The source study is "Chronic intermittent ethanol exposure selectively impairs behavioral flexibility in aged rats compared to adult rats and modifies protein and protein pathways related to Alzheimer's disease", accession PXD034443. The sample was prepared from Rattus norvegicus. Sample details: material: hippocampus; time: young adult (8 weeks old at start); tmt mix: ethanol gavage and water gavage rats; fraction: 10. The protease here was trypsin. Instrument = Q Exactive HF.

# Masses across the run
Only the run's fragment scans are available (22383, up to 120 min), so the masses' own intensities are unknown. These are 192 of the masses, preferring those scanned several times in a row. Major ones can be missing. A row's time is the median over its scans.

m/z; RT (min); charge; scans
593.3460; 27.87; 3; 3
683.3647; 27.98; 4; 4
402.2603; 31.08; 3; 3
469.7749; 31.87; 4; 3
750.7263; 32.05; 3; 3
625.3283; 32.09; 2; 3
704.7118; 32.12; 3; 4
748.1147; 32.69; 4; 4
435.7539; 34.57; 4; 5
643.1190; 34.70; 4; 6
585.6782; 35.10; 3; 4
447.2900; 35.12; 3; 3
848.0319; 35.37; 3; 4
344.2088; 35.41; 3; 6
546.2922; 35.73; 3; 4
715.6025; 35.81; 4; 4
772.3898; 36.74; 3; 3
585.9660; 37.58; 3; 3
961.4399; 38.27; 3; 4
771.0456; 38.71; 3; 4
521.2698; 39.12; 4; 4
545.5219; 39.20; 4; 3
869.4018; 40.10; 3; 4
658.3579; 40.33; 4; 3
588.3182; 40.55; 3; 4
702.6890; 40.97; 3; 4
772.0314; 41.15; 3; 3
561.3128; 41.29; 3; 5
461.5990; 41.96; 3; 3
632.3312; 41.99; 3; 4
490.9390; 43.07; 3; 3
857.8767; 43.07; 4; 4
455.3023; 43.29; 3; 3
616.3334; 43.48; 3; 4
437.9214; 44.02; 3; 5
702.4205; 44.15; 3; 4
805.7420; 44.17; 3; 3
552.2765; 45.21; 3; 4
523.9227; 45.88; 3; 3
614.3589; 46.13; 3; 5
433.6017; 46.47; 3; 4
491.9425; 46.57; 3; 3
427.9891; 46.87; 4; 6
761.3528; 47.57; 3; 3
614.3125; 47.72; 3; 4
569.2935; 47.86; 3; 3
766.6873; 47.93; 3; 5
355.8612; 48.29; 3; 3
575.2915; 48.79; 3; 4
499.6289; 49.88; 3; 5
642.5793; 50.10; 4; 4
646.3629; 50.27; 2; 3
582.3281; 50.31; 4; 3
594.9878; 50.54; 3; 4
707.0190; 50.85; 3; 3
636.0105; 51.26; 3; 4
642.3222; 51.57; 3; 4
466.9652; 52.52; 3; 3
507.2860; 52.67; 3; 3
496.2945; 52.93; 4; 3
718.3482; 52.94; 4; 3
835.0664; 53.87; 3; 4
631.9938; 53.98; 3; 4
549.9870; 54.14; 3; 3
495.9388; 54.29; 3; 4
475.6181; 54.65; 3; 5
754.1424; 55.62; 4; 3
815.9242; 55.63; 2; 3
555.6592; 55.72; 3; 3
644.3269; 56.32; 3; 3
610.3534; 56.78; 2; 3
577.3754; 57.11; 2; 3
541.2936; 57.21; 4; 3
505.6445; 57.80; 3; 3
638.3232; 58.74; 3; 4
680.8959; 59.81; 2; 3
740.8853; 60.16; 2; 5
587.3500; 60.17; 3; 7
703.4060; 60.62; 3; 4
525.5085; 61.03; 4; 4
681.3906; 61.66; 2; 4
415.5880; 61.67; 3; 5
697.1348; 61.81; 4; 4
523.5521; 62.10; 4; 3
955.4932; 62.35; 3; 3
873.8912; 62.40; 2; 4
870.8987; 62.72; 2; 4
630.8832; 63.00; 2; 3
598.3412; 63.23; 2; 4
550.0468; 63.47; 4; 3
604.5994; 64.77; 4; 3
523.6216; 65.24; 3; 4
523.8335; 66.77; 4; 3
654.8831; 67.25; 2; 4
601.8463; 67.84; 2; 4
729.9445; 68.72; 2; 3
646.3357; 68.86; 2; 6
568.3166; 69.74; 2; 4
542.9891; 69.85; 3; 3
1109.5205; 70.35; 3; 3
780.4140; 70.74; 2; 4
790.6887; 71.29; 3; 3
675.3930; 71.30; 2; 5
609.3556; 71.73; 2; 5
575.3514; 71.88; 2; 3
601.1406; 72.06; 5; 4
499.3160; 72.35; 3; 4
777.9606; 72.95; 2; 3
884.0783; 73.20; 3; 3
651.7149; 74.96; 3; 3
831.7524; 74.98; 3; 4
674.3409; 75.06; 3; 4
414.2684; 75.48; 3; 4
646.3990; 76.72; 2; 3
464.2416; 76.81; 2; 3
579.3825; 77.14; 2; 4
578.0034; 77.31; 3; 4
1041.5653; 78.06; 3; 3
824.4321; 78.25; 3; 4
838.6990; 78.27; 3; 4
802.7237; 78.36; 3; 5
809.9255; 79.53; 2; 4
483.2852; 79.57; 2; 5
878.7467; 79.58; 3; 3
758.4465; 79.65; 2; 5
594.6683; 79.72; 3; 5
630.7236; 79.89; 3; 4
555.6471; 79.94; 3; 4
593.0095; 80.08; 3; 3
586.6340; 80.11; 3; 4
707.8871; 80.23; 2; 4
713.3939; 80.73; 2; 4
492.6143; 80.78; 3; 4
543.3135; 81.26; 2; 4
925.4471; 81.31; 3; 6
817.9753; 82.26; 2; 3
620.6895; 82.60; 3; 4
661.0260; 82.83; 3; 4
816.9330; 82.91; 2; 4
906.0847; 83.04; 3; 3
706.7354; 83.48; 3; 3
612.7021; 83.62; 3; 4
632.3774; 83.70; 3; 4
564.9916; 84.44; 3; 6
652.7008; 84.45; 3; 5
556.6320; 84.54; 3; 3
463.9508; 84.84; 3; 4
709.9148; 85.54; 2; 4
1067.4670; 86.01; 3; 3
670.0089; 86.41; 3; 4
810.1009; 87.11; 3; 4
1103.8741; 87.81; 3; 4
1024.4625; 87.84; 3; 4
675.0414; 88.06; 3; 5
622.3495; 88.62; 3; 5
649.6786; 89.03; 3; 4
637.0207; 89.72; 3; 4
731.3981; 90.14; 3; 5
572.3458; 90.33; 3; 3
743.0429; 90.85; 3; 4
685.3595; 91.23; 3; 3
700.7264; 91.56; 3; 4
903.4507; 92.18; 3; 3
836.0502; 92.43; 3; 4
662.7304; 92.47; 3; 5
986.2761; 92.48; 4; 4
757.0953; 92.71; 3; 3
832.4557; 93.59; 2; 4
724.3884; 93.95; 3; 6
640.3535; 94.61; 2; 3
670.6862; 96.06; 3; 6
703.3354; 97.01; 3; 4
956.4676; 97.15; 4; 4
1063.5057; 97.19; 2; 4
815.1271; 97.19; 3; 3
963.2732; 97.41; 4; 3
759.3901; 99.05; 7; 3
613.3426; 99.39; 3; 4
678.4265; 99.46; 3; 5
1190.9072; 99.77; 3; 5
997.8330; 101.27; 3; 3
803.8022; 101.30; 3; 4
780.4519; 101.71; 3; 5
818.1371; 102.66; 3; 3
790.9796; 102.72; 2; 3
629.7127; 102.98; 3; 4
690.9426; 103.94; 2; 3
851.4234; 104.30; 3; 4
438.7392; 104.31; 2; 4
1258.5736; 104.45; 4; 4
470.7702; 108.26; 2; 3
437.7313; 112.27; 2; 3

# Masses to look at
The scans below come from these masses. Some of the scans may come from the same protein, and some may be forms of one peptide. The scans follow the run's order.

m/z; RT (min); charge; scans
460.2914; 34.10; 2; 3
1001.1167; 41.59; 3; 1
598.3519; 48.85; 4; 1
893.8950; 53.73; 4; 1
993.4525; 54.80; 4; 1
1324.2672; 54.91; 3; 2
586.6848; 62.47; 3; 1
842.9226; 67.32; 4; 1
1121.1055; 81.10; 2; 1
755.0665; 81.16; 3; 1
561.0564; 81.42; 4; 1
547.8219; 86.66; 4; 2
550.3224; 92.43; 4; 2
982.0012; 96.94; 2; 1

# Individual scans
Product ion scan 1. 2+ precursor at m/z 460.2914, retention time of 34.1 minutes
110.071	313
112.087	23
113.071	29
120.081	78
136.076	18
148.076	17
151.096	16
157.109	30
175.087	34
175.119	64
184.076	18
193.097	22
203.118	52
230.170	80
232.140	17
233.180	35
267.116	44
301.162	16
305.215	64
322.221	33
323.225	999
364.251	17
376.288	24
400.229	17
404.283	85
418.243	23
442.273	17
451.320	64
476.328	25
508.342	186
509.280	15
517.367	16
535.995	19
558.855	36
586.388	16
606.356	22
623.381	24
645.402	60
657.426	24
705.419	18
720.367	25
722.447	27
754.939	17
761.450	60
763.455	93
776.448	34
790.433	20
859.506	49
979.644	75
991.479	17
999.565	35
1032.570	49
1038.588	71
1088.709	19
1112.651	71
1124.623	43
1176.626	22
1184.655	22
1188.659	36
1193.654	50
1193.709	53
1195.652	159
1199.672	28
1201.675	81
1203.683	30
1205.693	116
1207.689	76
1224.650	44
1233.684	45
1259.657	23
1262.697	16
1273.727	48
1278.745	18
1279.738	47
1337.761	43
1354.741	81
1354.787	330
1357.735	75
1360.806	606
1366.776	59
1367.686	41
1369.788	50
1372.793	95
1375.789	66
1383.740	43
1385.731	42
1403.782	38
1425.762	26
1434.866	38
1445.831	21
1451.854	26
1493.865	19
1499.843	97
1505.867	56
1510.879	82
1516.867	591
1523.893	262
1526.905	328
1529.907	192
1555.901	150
Putative IDs: unassigned

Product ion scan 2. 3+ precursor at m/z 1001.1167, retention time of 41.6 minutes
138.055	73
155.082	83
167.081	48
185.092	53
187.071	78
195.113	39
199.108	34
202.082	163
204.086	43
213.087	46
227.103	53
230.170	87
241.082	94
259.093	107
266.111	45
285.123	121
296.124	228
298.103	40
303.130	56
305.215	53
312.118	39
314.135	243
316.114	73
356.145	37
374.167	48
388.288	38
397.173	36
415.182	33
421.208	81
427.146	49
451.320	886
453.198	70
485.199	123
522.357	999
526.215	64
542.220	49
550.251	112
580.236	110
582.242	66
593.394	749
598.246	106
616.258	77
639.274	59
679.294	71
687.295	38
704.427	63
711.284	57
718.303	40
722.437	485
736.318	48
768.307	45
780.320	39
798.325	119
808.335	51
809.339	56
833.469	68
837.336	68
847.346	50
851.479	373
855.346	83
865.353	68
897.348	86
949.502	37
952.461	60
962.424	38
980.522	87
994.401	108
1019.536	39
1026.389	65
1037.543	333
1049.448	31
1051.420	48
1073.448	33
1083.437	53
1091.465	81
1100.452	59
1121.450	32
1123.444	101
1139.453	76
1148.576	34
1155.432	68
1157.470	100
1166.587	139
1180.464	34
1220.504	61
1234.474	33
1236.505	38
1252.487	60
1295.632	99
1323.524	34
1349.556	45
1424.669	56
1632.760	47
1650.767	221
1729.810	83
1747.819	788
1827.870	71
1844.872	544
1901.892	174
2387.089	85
Putative IDs: {"NSTPSEPDSGQGPPPEEEEGEEEAAK(+304.21)": "99%"}
From: Hepatoma-derived growth factor (Hdgf, Q8VHK7)
Peak assignments: GP internal (155.082); PS-H2O internal (167.081); PS internal (185.092); EG internal (187.071); PP internal (195.113); TP internal (199.108); b2+ (202.082); PD internal (213.087); EP internal (227.103); EE-H2O internal (241.082); EE internal (259.093); b3-H2O+ (285.123); PSE-H2O internal (296.124); EEG-H2O internal (298.103); b3+ (303.130); whole tag (305.215); PSE internal (314.135); EEG internal (316.114); PEE internal (356.145); TPSE internal (415.182); PPPE internal (421.208); y1+ (451.320); PPEE internal (453.198); PDSGQ internal (485.199); y2+ (522.357); PSEPD internal (526.215); PDSGQG internal (542.220); PPPEE internal (550.251); PPEEE internal (582.242); y3+ (593.394); b6-H2O+ (598.246); b6+ (616.258); PPPEEE internal (679.294); y4-H2O+ (704.427); PPEEEE internal (711.284); y4+ (722.437); y5-H2O+ (833.469); y5+ (851.479); y6+ (980.522); y7-H2O+ (1019.536); y7+ (1037.543); b11+ (1100.452); b12-H2O+ (1139.453); y8-H2O+ (1148.576); b12+ (1157.470); y8+ (1166.587); b13-H2O+ (1236.505); y9+ (1295.632); y10+ (1424.669); y12-H2O+ (1632.760); y12+ (1650.767); y13-H2O+ (1729.810); y13+ (1747.819); y14+ (1844.872); y15+ (1901.892)

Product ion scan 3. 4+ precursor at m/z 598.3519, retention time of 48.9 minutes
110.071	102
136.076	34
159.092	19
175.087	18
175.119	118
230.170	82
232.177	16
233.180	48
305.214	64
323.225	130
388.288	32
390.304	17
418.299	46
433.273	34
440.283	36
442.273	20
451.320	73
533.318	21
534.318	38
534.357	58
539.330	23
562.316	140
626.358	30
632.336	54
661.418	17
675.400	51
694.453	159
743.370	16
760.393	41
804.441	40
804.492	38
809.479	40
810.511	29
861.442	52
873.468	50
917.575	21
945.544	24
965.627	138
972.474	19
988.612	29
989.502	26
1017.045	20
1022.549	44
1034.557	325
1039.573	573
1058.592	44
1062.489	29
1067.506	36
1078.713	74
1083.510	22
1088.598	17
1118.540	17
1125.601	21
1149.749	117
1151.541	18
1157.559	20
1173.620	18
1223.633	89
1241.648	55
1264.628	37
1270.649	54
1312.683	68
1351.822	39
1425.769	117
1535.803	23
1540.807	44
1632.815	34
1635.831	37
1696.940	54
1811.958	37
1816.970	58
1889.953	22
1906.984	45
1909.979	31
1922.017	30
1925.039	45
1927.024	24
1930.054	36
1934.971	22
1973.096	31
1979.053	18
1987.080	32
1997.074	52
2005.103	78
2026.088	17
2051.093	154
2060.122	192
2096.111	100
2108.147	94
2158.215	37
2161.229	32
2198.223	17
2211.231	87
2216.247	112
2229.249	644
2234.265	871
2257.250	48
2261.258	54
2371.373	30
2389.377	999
Putative IDs: {"(+304.21)-IK(+304.21)DIAW(+15.99)TEDSK(+304.21)R": "90%"}
From: WD repeat-containing protein 1 (Wdr1, Q5RKI0)
Peak assignments: imm(W) (159.092); y1+ (175.119); whole tag (305.214); a1+ (390.304); b1+ (418.299); K(+304.21)DI internal (661.418); y3+ (694.453); y4+ (809.479); b3+ (965.627); y6-NH3+ (1022.549); y6+ (1039.573); b4+ (1078.713); b5+ (1149.749); y7-H2O+ (1223.633); y7+ (1241.648); y8+ (1312.683); b6+ (1351.822); y9+ (1425.769); b9+ (1696.940); y11+ (1973.096)

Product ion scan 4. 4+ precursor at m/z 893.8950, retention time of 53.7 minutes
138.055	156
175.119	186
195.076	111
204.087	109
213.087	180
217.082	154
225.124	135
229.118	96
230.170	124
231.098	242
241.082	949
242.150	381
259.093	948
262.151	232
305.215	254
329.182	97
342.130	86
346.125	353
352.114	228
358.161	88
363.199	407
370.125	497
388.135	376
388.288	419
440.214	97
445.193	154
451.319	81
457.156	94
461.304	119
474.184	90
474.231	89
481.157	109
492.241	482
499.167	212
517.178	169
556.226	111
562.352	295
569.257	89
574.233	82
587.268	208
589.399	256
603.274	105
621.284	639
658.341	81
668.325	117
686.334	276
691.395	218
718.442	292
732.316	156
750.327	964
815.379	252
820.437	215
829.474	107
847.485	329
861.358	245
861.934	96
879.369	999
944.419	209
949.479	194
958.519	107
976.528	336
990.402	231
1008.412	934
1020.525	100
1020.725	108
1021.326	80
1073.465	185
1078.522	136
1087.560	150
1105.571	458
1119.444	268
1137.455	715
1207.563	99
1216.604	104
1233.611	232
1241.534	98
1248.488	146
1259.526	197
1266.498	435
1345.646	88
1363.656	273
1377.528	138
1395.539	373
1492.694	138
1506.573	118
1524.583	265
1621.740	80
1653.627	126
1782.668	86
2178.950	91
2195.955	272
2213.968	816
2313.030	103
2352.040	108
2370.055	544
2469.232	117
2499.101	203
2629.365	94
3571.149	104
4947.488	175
Putative IDs: {"LQSEEVEEEEGVK(+304.21)EEEEEEEEEEETSR": "99%"}
From: Calcium/calmodulin-dependent protein kinase type IV (Camk4, P13234)
Peak assignments: y1+ (175.119); ET-H2O internal (213.087); SE internal (217.082); b2-NH3+ (225.124); EV internal (229.118); ET internal (231.098); EE-H2O internal (241.082); b2+ (242.150); EE internal (259.093); y2+ (262.151); whole tag (305.215); b3+ (329.182); SEE internal (346.125); EEV internal (358.161); y3+ (363.199); EEE-H2O internal (370.125); EEE internal (388.135); b4-H2O+ (440.214); SEEV internal (445.193); QSEE internal (474.184); y4-H2O+ (474.231); y4+ (492.241); EEEE internal (517.178); K(+304.21)E internal (562.352); b5-H2O+ (569.257); b5+ (587.268); GVK(+304.21) internal (589.399); y5-H2O+ (603.274); y5+ (621.284); a6+ (658.341); b6-H2O+ (668.325); b6+ (686.334); K(+304.21)EE internal (691.395); EGVK(+304.21) internal (718.442); y6-H2O+ (732.316); y6+ (750.327); b7+ (815.379); K(+304.21)EEE internal (820.437); y7-H2O+ (861.358); y7+ (879.369); b8+ (944.419); y8-H2O+ (990.402); y8+ (1008.412); b9+ (1073.465); y9-H2O+ (1119.444); y9+ (1137.455); y10-H2O+ (1248.488); b11+ (1259.526); y10+ (1266.498); y11-H2O+ (1377.528); y11+ (1395.539); y12-H2O+ (1506.573); y12+ (1524.583); y13+ (1653.627); y14+ (1782.668)

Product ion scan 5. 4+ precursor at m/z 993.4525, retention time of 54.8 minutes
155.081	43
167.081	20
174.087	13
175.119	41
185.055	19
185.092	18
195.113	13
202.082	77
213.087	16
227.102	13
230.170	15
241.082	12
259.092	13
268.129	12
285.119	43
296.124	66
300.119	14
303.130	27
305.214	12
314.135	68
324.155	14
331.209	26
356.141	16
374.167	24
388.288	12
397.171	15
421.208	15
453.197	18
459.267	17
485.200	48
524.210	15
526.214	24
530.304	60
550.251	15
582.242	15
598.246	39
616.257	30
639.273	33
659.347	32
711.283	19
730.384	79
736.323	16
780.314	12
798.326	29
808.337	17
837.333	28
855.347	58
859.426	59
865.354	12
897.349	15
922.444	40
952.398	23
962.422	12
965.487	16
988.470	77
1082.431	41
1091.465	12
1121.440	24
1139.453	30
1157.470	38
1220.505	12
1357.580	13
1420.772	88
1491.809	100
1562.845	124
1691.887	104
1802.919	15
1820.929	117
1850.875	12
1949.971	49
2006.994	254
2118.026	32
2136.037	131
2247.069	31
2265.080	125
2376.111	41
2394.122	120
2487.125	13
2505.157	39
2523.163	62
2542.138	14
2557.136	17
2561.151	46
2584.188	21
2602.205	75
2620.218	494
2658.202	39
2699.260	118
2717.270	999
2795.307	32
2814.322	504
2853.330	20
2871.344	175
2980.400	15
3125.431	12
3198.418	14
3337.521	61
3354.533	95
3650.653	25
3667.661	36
Compared with scan 2, the neutral mass is about 969.45 Da heavier. The peaks in common include scan 2's b2+, b3+, b6+ and b12+. Moved by the same mass: that scan's y1+ to 1420.772 (y10+ here), y2+ to 1491.809 (y11+ here), y3+ to 1562.845 (y12+ here), y4+ to 1691.887 (y13+ here), y5+ to 1820.929 (y14+ here).
Putative IDs: {"NSTPSEPDSGQGPPPEEEEGEEEAAK(+304.21)EEAEAQGVR": "99%"}
From: Hepatoma-derived growth factor (Hdgf, Q8VHK7)
Peak assignments: GP internal (155.081); PS-H2O internal (167.081); a2+ (174.087); y1+ (175.119); b2-NH3+ (185.055); PS internal (185.092); PP internal (195.113); b2+ (202.082); PD internal (213.087); EP internal (227.102); EE-H2O internal (241.082); EE internal (259.092); b3-H2O+ (285.119); PSE-H2O internal (296.124); PDS internal (300.119); b3+ (303.130); whole tag (305.214); PSE internal (314.135); PPE internal (324.155); y3+ (331.209); y8-H2O++ (421.208); PPEE internal (453.197); y4+ (459.267); PDSGQ internal (485.200); PSEPD internal (526.214); y5+ (530.304); PPPEE internal (550.251); PPEEE internal (582.242); b6-H2O+ (598.246); b6+ (616.257); y6+ (659.347); PPEEEE internal (711.283); y7+ (730.384); y8+ (859.426); y9+ (988.470); b11-H2O+ (1082.431); b12-H2O+ (1139.453); b12+ (1157.470); y10+ (1420.772); y11+ (1491.809); y12+ (1562.845); y13+ (1691.887); y14-H2O+ (1802.919); y14+ (1820.929); y15+ (1949.971); y16+ (2006.994); y17-H2O+ (2118.026); y17+ (2136.037); y18-H2O+ (2247.069); y18+ (2265.080); y19-H2O+ (2376.111); y19+ (2394.122); y20-H2O+ (2505.157); y20+ (2523.163); y21-H2O+ (2602.205); y21+ (2620.218); y22-H2O+ (2699.260); y22+ (2717.270); y23+ (2814.322); y24-H2O+ (2853.330); y24+ (2871.344); y27-H2O+ (3125.431); y29-H2O+ (3337.521); y32-H2O+ (3650.653)

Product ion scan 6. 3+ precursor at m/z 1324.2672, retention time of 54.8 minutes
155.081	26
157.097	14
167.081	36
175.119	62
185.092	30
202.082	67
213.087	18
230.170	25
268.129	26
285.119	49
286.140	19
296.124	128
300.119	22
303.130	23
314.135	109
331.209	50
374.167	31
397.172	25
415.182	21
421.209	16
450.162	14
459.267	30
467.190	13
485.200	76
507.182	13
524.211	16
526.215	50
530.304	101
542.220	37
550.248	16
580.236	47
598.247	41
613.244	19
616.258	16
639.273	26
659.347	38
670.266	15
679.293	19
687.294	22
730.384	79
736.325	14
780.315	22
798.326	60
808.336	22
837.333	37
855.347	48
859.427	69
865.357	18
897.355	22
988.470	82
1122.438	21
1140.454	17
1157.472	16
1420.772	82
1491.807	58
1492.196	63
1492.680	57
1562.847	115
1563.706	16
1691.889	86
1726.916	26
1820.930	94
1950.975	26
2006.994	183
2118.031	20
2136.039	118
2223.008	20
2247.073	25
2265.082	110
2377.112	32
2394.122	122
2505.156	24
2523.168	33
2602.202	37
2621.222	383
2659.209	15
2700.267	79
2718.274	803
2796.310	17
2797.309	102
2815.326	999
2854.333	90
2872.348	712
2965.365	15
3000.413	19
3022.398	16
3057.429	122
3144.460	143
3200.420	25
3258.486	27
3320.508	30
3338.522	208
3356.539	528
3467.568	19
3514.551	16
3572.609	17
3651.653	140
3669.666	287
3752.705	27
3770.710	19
The same neutral mass as scan 5, in a different charge state and at about the same time. The peaks in common include scan 5's y12+, y13+, y14+, y16+, y17+, y18+, y19+ and y20+.
Putative IDs: {"NSTPSEPDSGQGPPPEEEEGEEEAAK(+304.21)EEAEAQGVR": "99%"}
From: Hepatoma-derived growth factor (Hdgf, Q8VHK7)
Peak assignments: y1+ (175.119); b2+ (202.082); STP-H2O internal (268.129); b3-H2O+ (285.119); STP internal (286.140); PSE-H2O internal (296.124); PDS internal (300.119); b3+ (303.130); PSE internal (314.135); y3+ (331.209); TPSE internal (415.182); y8-H2O++ (421.209); y4+ (459.267); PDSGQ internal (485.200); PSEPD internal (526.215); y5+ (530.304); PDSGQG internal (542.220); PPPEE internal (550.248); b6-H2O+ (598.247); PSEPDS internal (613.244); b6+ (616.258); y6+ (659.347); PPPEEE internal (679.293); y7+ (730.384); y8+ (859.427); b9-H2O+ (897.355); y9+ (988.470); b12-NH3+ (1140.454); b12+ (1157.472); y10+ (1420.772); y11+ (1491.807); y12+ (1562.847); y27-NH3++ (1563.706); y13+ (1691.889); y14+ (1820.930); y16+ (2006.994); y17-H2O+ (2118.031); y17+ (2136.039); y18-H2O+ (2247.073); y18+ (2265.082); y19-NH3+ (2377.112); y19+ (2394.122); y20-H2O+ (2505.156); y20+ (2523.168); y21-H2O+ (2602.202); y22-NH3+ (2700.267); y23-H2O+ (2796.310); y23-NH3+ (2797.309); y24-NH3+ (2854.333); y28+ (3258.486); y29-NH3+ (3338.522); y30-NH3+ (3467.568); y32-NH3+ (3651.653); y33-NH3+ (3752.705)

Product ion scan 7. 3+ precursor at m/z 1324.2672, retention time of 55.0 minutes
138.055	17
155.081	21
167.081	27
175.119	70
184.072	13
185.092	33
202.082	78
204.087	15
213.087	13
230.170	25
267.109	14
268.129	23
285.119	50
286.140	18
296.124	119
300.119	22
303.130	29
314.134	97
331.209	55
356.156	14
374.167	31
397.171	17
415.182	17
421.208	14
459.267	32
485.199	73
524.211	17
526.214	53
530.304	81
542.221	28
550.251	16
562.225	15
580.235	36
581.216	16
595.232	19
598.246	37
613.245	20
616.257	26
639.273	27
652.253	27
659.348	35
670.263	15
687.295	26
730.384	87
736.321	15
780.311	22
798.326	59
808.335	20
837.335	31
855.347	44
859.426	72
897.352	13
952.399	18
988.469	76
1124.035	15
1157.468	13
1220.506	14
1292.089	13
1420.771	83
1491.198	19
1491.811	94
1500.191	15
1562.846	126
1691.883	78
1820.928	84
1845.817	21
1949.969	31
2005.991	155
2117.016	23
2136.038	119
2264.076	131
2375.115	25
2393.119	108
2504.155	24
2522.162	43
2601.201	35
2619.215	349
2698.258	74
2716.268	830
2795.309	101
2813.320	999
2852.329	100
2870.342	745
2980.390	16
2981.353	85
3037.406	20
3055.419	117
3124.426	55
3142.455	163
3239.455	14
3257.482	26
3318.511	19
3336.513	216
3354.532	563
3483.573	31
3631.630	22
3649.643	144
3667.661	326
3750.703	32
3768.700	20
Same precursor as scan 6 and at about the same time. The peaks in common include that scan's y8+, y9+, y10+, y11+, y12+, y13+, y14+ and y17+.
Putative IDs: {"NSTPSEPDSGQGPPPEEEEGEEEAAK(+304.21)EEAEAQGVR": "99%"}
From: Hepatoma-derived growth factor (Hdgf, Q8VHK7)
Peak assignments: y1+ (175.119); b2-H2O+ (184.072); b2+ (202.082); b3-H2O+ (285.119); b3+ (303.130); y3+ (331.209); y8-H2O++ (421.208); y4+ (459.267); y5+ (530.304); b6-H2O+ (598.246); b6+ (616.257); y6+ (659.348); y7+ (730.384); y8+ (859.426); b9-H2O+ (897.352); y9+ (988.469); y18-H2O++ (1124.035); b12+ (1157.468); y10+ (1420.771); y25-H2O++ (1491.198); y11+ (1491.811); y12+ (1562.846); y13+ (1691.883); y14+ (1820.928); y15+ (1949.969); y17+ (2136.038)

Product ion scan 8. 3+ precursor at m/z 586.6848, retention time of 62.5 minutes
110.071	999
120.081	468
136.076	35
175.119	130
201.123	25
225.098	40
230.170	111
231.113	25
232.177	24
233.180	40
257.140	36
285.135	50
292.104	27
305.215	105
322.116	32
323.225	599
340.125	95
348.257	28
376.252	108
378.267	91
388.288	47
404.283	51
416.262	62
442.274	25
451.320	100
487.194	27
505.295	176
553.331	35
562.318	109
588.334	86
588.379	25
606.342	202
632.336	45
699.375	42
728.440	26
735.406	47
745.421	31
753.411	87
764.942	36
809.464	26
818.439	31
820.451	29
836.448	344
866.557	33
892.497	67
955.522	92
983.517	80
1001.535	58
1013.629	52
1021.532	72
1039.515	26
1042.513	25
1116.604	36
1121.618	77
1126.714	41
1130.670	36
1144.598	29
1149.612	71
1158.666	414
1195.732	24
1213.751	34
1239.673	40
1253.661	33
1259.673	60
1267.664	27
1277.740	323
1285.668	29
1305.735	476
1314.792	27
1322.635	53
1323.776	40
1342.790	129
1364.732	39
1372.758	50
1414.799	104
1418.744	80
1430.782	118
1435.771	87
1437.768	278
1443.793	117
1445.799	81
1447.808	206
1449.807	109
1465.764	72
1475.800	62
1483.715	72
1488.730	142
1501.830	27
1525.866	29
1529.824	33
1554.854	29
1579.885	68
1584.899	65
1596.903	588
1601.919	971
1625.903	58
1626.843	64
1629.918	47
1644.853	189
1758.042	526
Putative IDs: {"(+304.21)-K(+304.21)EFLSELQR": "90%"}
From: Septin-8 (Septin8, B0BNF1)
Peak assignments: imm(F) (120.081); y1+ (175.119); whole tag (305.215); y3+ (416.262); y5+ (632.336); b7++ (728.440); y6+ (745.421); b2+ (866.557); y7+ (892.497); b3+ (1013.629); y8+ (1021.532); b4+ (1126.714); b5-H2O+ (1195.732); b5+ (1213.751); a6+ (1314.792); b6+ (1342.790); parent+ (1758.042)

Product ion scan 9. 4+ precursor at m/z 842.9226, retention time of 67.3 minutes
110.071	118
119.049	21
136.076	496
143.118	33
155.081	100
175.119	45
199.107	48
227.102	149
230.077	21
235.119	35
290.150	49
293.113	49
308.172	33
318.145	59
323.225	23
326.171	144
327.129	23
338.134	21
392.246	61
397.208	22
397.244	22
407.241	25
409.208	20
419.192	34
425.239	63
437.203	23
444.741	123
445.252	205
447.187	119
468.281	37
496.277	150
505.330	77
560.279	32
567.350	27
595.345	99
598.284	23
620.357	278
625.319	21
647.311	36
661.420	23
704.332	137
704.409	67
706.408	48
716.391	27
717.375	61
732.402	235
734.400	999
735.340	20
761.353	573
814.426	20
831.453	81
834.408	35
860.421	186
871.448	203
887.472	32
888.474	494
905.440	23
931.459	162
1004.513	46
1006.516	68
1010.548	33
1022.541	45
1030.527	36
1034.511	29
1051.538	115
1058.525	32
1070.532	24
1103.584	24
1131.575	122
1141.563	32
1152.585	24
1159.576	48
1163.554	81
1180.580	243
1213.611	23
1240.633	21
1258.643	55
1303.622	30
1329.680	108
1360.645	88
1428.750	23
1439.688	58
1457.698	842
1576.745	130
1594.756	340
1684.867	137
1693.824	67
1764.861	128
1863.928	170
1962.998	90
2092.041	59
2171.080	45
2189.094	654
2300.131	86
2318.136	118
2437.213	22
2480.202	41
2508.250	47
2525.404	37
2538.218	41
Putative IDs: {"(+304.21)-SIDNPGYEPEVVAVHPGGDTVAVGGSDGNVR": "99%"}
From: WD repeat-containing protein 1 (Wdr1, Q5RKI0)
Peak assignments: imm(H) (110.071); imm(Y) (136.076); PG internal (155.081); y1+ (175.119); EP-CO internal (199.107); EP internal (227.102); DN internal (230.077); HP internal (235.119); YE internal (293.113); AVH internal (308.172); PGY internal (318.145); PEV internal (326.171); DNP internal (327.129); b1+ (392.246); VAVH internal (407.241); PEVV internal (425.239); y4+ (445.252); PGYE internal (447.187); PEVVA internal (496.277); b2+ (505.330); y5+ (560.279); PEVVAV internal (595.345); b3+ (620.357); y6+ (647.311); y7+ (704.332); a4+ (706.408); b4-H2O+ (716.391); b4-NH3+ (717.375); b4+ (734.400); y8+ (761.353); b5-NH3+ (814.426); b5+ (831.453); y9+ (860.421); b6-NH3+ (871.448); b6+ (888.474); y10+ (931.459); y11+ (1030.527); b7-NH3+ (1034.511); b7+ (1051.538); y12+ (1131.575); a8+ (1152.585); y24++ (1159.576); b8-NH3+ (1163.554); b8+ (1180.580); y14+ (1303.622); y15+ (1360.645); y16-H2O+ (1439.688); y16+ (1457.698); y17-H2O+ (1576.745); y17+ (1594.756); y18+ (1693.824); y19+ (1764.861); y20+ (1863.928); y21+ (1962.998); y22+ (2092.041); y23-H2O+ (2171.080); y23+ (2189.094); y24-H2O+ (2300.131); y24+ (2318.136); y26+ (2538.218)

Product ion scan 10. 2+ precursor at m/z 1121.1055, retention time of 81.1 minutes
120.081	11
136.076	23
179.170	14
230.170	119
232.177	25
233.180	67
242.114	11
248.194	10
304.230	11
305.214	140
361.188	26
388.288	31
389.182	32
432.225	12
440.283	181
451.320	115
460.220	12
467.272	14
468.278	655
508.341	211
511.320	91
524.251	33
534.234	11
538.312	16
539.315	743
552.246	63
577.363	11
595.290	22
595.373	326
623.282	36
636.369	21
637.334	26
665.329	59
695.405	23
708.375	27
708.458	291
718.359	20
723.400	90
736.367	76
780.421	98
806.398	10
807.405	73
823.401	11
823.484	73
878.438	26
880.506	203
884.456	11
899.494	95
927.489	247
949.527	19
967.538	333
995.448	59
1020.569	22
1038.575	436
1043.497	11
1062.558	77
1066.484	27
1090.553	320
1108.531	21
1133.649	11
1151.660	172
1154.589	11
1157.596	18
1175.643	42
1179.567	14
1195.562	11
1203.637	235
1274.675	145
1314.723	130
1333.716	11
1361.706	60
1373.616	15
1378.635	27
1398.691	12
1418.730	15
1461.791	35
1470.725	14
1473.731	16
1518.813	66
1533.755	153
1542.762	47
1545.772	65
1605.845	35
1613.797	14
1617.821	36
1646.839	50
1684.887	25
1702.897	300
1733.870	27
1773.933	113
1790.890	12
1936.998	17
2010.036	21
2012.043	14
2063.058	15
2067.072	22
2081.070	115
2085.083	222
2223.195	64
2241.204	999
Putative IDs: {"(+304.21)-YAPSGFYIASGDISGK(+304.21)": "99%"}
From: WD repeat-containing protein 1 (Wdr1, Q5RKI0)
Peak assignments: imm(F) (120.081); imm(Y) (136.076); PSG internal (242.114); whole tag (305.214); PSGF internal (389.182); a1+ (440.283); y1+ (451.320); b1+ (468.278); y2+ (508.341); a2+ (511.320); b2+ (539.315); PSGFY internal (552.246); y3-H2O+ (577.363); y3+ (595.373); b3+ (636.369); PSGFYI internal (665.329); a4+ (695.405); y4+ (708.458); b4+ (723.400); b5+ (780.421); y5+ (823.484); y6+ (880.506); a6+ (899.494); b6+ (927.489); y7-H2O+ (949.527); y7+ (967.538); y8-H2O+ (1020.569); y8+ (1038.575); a7+ (1062.558); b7+ (1090.553); y9-H2O+ (1133.649); y9+ (1151.660); a8+ (1175.643); b8+ (1203.637); b9+ (1274.675); y10+ (1314.723); a10+ (1333.716); b10+ (1361.706); b11+ (1418.730); y11+ (1461.791); y12+ (1518.813); b12+ (1533.755); y13+ (1605.845); b13+ (1646.839); y14-H2O+ (1684.887); y14+ (1702.897); b14+ (1733.870); y15+ (1773.933); b15+ (1790.890); parent+ (2241.204)

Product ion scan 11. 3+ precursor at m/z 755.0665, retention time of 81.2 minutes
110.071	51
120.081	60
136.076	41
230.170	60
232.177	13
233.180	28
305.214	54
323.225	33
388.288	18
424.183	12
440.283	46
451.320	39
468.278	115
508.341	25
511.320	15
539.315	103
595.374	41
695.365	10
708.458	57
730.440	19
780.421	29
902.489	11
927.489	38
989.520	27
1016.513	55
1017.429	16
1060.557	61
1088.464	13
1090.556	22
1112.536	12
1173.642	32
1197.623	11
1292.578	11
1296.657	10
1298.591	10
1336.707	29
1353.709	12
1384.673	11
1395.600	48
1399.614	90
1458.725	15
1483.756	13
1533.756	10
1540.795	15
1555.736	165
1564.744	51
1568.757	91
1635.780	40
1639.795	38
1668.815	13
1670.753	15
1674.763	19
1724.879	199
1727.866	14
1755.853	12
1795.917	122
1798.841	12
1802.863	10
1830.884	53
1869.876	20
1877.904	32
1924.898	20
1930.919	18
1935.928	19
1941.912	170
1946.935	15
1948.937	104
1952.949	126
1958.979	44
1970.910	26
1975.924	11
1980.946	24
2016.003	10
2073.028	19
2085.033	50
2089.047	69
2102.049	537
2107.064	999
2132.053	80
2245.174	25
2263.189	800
Against scan 10, this peptide measures about 21.98 Da heavier. Shared peaks include that scan's b2+, b5+, b6+, b7+, y1+, y2+, y3+ and y4+. Shifted by that mass: that scan's b12+ to 1555.736, b13+ to 1668.815, b14+ to 1755.853, y6+ to 902.489, y7+ to 989.520.
Putative IDs: {"(+304.21)-YAPSGFYIASGDISGK(+304.21) with a sodium ion in place of a proton (+21.982 Da); the site is not settled": "90%"}
From: WD repeat-containing protein 1 (Wdr1, Q5RKI0)
Peak assignments: imm(F) (120.081); imm(Y) (136.076); whole tag (305.214); a1+ (440.283); y1+ (451.320); b1+ (468.278); y2+ (508.341); a2+ (511.320); b2+ (539.315); y3+ (595.374); y4+ (708.458); b5+ (780.421); y6+ (902.489); b6+ (927.489); y7+ (989.520); y8+ (1060.557); b7+ (1090.556); y9+ (1173.642); y10+ (1336.707); y12+ (1540.795); b12+ (1555.736); b13+ (1668.815); y14+ (1724.879); a14+ (1727.866); b14+ (1755.853); y15+ (1795.917); parent+ (2263.189)

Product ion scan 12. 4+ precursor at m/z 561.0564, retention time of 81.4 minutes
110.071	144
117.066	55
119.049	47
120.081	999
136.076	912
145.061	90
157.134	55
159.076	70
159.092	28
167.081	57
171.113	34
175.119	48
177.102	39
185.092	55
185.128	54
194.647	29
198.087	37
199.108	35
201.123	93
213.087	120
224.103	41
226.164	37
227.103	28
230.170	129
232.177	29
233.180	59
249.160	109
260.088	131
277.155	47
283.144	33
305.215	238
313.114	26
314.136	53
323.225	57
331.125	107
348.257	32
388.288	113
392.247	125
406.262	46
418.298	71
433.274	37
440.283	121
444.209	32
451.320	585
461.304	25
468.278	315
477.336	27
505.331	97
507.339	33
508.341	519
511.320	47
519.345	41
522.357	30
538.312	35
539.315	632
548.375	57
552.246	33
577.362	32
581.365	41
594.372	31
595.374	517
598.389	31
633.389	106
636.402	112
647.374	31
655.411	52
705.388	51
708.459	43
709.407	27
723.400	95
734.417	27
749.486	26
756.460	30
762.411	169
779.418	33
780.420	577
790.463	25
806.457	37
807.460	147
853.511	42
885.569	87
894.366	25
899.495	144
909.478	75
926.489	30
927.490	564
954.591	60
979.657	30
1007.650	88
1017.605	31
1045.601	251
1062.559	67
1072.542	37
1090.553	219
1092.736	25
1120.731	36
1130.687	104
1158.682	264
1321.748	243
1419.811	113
The same neutral mass as scan 10, at another charge and at about the same time. The peaks in common include that scan's b4+, b5+, b6+, b7+, y1+, y2+, y3+ and y4+.
Putative IDs: {"(+304.21)-YAPSGFYIASGDISGK(+304.21)": "99%"}
From: WD repeat-containing protein 1 (Wdr1, Q5RKI0)
Peak assignments: SG-CO internal (117.066); imm(F) (120.081); imm(Y) (136.076); SG internal (145.061); IA-CO internal (157.134); AS internal (159.076); PS-H2O internal (167.081); PS internal (185.092); IA internal (185.128); IS internal (201.123); y1++ (226.164); YI-CO internal (249.160); SGD internal (260.088); YI internal (277.155); whole tag (305.215); ASGD internal (331.125); a1+ (440.283); y1+ (451.320); b1+ (468.278); y2+ (508.341); a2+ (511.320); b2+ (539.315); PSGFY internal (552.246); y3-H2O+ (577.362); y3+ (595.374); b4-H2O+ (705.388); y4+ (708.459); b4+ (723.400); b5-H2O+ (762.411); b5+ (780.420); y5-NH3+ (806.457); a6+ (899.495); b6-H2O+ (909.478); b6+ (927.490); a7+ (1062.559); b7-H2O+ (1072.542); b7+ (1090.553)

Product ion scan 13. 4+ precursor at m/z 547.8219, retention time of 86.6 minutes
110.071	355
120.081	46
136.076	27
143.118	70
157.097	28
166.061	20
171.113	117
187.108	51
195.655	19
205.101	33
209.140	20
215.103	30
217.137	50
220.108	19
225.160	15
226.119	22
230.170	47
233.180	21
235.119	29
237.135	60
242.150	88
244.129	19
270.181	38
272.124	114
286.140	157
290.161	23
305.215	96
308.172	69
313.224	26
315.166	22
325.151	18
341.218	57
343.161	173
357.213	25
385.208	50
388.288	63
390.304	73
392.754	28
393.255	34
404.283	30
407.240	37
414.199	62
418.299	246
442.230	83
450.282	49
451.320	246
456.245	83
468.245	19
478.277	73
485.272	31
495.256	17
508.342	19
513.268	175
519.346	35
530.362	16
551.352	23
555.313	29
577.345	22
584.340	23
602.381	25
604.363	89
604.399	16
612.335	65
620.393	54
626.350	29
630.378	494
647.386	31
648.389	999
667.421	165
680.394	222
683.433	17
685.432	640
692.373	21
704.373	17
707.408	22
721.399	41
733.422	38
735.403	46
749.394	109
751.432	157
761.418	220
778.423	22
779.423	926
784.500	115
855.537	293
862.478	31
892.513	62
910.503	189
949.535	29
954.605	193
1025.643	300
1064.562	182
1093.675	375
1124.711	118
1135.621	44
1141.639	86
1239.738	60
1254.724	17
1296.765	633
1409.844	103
Putative IDs: {"(+304.21)-IETMLGDVAVAVHPK(+304.21)": "99%"}
From: Valine--tRNA ligase (Vars1, Q04462)
Peak assignments: imm(H) (110.071); LG-CO internal (143.118); LG internal (171.113); DV-CO internal (187.108); VH-CO internal (209.140); DV internal (215.103); HP internal (235.119); VH internal (237.135); AVA internal (242.150); VAV internal (270.181); GDV internal (272.124); LGD internal (286.140); whole tag (305.215); AVH internal (308.172); VAVA internal (341.218); GDVA internal (343.161); LGDV internal (385.208); a1+ (390.304); y4++ (392.754); VAVH internal (407.240); b1+ (418.299); y1+ (451.320); a2+ (519.346); y2-H2O+ (530.362); a3+ (620.393); b3-H2O+ (630.378); b3+ (648.389); y3-H2O+ (667.421); y3+ (685.432); a4+ (751.432); b4-H2O+ (761.418); b4+ (779.423); y4+ (784.500); y5+ (855.537); b5+ (892.513); b6+ (949.535); y6+ (954.605); y7+ (1025.643); b7+ (1064.562); y8+ (1124.711); y9+ (1239.738); y10+ (1296.765); y11+ (1409.844)

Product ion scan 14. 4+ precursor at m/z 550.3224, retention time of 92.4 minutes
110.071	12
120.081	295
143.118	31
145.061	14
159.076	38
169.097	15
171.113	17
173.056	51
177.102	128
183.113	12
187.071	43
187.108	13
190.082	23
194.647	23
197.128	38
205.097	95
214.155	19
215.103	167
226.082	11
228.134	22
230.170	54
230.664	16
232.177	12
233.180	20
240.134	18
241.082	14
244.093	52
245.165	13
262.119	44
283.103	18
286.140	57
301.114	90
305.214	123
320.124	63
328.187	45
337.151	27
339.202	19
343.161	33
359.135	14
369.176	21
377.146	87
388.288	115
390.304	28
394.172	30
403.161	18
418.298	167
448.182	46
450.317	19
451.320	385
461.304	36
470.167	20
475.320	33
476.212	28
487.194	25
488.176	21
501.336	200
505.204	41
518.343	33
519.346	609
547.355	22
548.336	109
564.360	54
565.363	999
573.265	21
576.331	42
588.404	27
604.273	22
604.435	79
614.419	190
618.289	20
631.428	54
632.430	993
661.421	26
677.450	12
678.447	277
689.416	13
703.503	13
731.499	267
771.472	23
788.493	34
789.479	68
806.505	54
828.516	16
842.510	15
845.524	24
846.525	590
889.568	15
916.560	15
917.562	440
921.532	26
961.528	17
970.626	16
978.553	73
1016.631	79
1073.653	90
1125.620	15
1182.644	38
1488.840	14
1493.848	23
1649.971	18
Putative IDs: {"(+304.21)-LTIVDAVGFGDQINK(+304.21)": "99%"}
From: Septin-8 (Septin8, B0BNF1)
Peak assignments: imm(F) (120.081); AV-CO internal (143.118); GD-CO internal (145.061); DA-CO internal (159.076); AV internal (171.113); GD internal (173.056); GF-CO internal (177.102); DA internal (187.071); VD-CO internal (187.108); GF internal (205.097); VD internal (215.103); IN internal (228.134); DQ internal (244.093); GFG internal (262.119); VDA internal (286.140); GDQ internal (301.114); whole tag (305.214); FGD internal (320.124); IVD internal (328.187); DAVG internal (343.161); GFGD internal (377.146); a1+ (390.304); b1+ (418.298); FGDQ internal (448.182); y1+ (451.320); b2-H2O+ (501.336); b2+ (519.346); y2-H2O+ (547.355); y2-NH3+ (548.336); y2+ (565.363); a3+ (604.435); b3-H2O+ (614.419); b3+ (632.430); y3-NH3+ (661.421); y3+ (678.447); a4+ (703.503); b4+ (731.499); y4-H2O+ (788.493); y4-NH3+ (789.479); y4+ (806.505); b5-H2O+ (828.516); b5+ (846.525); a6+ (889.568); b6+ (917.562); y5+ (921.532); y6-NH3+ (961.528); y6+ (978.553); b7+ (1016.631); b8+ (1073.653); y7+ (1125.620); y8+ (1182.644)

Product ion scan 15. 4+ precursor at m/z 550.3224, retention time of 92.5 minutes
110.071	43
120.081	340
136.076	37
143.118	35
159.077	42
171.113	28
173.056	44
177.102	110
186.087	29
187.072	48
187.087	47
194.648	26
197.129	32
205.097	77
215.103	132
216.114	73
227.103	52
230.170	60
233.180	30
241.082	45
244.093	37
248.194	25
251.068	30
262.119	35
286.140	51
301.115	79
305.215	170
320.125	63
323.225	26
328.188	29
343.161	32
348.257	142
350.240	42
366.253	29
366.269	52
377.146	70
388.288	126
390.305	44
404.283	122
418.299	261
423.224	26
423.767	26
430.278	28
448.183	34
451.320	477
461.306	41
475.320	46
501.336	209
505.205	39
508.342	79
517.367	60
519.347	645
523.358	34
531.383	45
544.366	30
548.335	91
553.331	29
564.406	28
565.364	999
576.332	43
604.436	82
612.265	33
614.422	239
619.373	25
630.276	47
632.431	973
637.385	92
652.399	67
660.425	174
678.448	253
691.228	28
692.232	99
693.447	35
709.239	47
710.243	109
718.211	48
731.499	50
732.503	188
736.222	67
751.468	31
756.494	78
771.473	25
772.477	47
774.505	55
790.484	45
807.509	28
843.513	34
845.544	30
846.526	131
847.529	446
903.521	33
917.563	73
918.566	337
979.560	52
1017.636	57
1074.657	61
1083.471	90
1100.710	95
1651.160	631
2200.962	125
Same precursor as scan 14 and at about the same time. Shared peaks include that scan's b2+, b3+, b4+, b5+, b6+, y1+, y2+ and y3+.
Putative IDs: {"(+304.21)-LTIVDAVGFGDQINK(+304.21)": "99%"}
From: Septin-8 (Septin8, B0BNF1)
Peak assignments: imm(F) (120.081); AV-CO internal (143.118); DA-CO internal (159.077); AV internal (171.113); GD internal (173.056); GF-CO internal (177.102); DA internal (187.072); GF internal (205.097); VD internal (215.103); DQ internal (244.093); GFG internal (262.119); VDA internal (286.140); GDQ internal (301.115); whole tag (305.215); FGD internal (320.125); IVD internal (328.188); DAVG internal (343.161); GFGD internal (377.146); a1+ (390.305); b1+ (418.299); FGDQ internal (448.183); y1+ (451.320); b2-H2O+ (501.336); b2+ (519.347); y2-NH3+ (548.335); y2+ (565.364); a3+ (604.436); b3-H2O+ (614.422); b3+ (632.431); y3+ (678.448); b4+ (731.499); b5+ (846.526); y5-H2O+ (903.521); b6+ (917.563)

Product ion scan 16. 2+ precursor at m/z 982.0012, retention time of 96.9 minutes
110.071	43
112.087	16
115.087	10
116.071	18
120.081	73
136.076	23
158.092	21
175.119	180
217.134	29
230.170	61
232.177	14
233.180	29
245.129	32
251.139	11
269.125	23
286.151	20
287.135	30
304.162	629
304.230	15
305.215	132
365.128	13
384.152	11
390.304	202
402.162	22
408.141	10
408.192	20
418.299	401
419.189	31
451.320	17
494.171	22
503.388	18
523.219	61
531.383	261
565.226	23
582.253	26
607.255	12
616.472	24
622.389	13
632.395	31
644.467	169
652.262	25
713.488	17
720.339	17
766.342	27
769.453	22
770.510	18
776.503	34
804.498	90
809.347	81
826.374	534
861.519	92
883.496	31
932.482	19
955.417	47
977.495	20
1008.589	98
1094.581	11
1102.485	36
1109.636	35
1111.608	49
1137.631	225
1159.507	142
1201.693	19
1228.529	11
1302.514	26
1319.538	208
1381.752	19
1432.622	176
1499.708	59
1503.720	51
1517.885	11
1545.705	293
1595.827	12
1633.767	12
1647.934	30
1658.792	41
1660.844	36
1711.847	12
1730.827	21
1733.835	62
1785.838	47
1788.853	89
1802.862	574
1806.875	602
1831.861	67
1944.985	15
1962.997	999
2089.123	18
Putative IDs: {"(+304.21)-ILLC(+57.02)GFEPFYDER": "99%"}
From: Calcium/calmodulin-dependent protein kinase type IV (Camk4, P13234)
Peak assignments: imm(R-NH3) (112.087); imm(F) (120.081); imm(Y) (136.076); y1-NH3+ (158.092); y1+ (175.119); PF-CO internal (217.134); PF internal (245.129); y2-H2O+ (286.151); y2-NH3+ (287.135); y2+ (304.162); whole tag (305.215); C(+57.02)GF internal (365.128); a1+ (390.304); y3-NH3+ (402.162); YDE internal (408.141); PFY internal (408.192); b1+ (418.299); y3+ (419.189); C(+57.02)GFE internal (494.171); a2+ (503.388); PFYD internal (523.219); b2+ (531.383); y4-NH3+ (565.226); y4+ (582.253); a3+ (616.472); b3+ (644.467); PFYDE internal (652.262); a4+ (776.503); b4+ (804.498); y6-NH3+ (809.347); y6+ (826.374); b5+ (861.519); y7+ (955.417); b6+ (1008.589); y8+ (1102.485); a7+ (1109.636); b7+ (1137.631); y9+ (1159.507); y10-NH3+ (1302.514); y10+ (1319.538); b9+ (1381.752); y11+ (1432.622); y12+ (1545.705); parent+ (1962.997)

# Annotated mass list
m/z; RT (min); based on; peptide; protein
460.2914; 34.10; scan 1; unknown; -
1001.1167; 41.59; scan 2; NSTPSEPDSGQGPPPEEEEGEEEAAK(+304.21); Hdgf
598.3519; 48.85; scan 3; (+304.21)-IK(+304.21)DIAW(+15.99)TEDSK(+304.21)R; Wdr1
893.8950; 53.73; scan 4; LQSEEVEEEEGVK(+304.21)EEEEEEEEEEETSR; Camk4
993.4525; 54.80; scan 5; NSTPSEPDSGQGPPPEEEEGEEEAAK(+304.21)EEAEAQGVR; Hdgf
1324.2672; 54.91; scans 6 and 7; NSTPSEPDSGQGPPPEEEEGEEEAAK(+304.21)EEAEAQGVR; Hdgf
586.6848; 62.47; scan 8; (+304.21)-K(+304.21)EFLSELQR; Septin8
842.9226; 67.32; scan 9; (+304.21)-SIDNPGYEPEVVAVHPGGDTVAVGGSDGNVR; Wdr1
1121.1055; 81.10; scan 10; (+304.21)-YAPSGFYIASGDISGK(+304.21); Wdr1
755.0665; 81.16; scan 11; (+304.21)-YAPSGFYIASGDISGK(+304.21) + a sodium ion in place of a proton (+21.982 Da) (site open); Wdr1
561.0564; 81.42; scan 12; (+304.21)-YAPSGFYIASGDISGK(+304.21); Wdr1
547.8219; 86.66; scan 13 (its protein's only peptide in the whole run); (+304.21)-IETMLGDVAVAVHPK(+304.21); Vars1 (rests on one peptide)
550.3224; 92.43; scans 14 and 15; (+304.21)-LTIVDAVGFGDQINK(+304.21); Septin8
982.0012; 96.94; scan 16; (+304.21)-ILLC(+57.02)GFEPFYDER; Camk4

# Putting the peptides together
- Scans 2, 5, 6 and 7: 2 peptides of Hepatoma-derived growth factor (Hdgf, Q8VHK7). These scans cover residues 198-232 of its 237 residues.
- Scans 3, 9, 10, 11 and 12: 3 peptides of WD repeat-containing protein 1 (Wdr1, Q5RKI0). These scans cover residues 66-81, 105-116 and 440-470 of its 606 residues.
- Scans 4 and 16: 2 peptides of Calcium/calmodulin-dependent protein kinase type IV (Camk4, P13234). These scans cover residues 229-241 and 390-416 of its 474 residues.
- Scans 8, 14 and 15: 2 peptides of Septin-8 (Septin8, B0BNF1). These scans cover residues 99-113 and 331-339 of its 442 residues.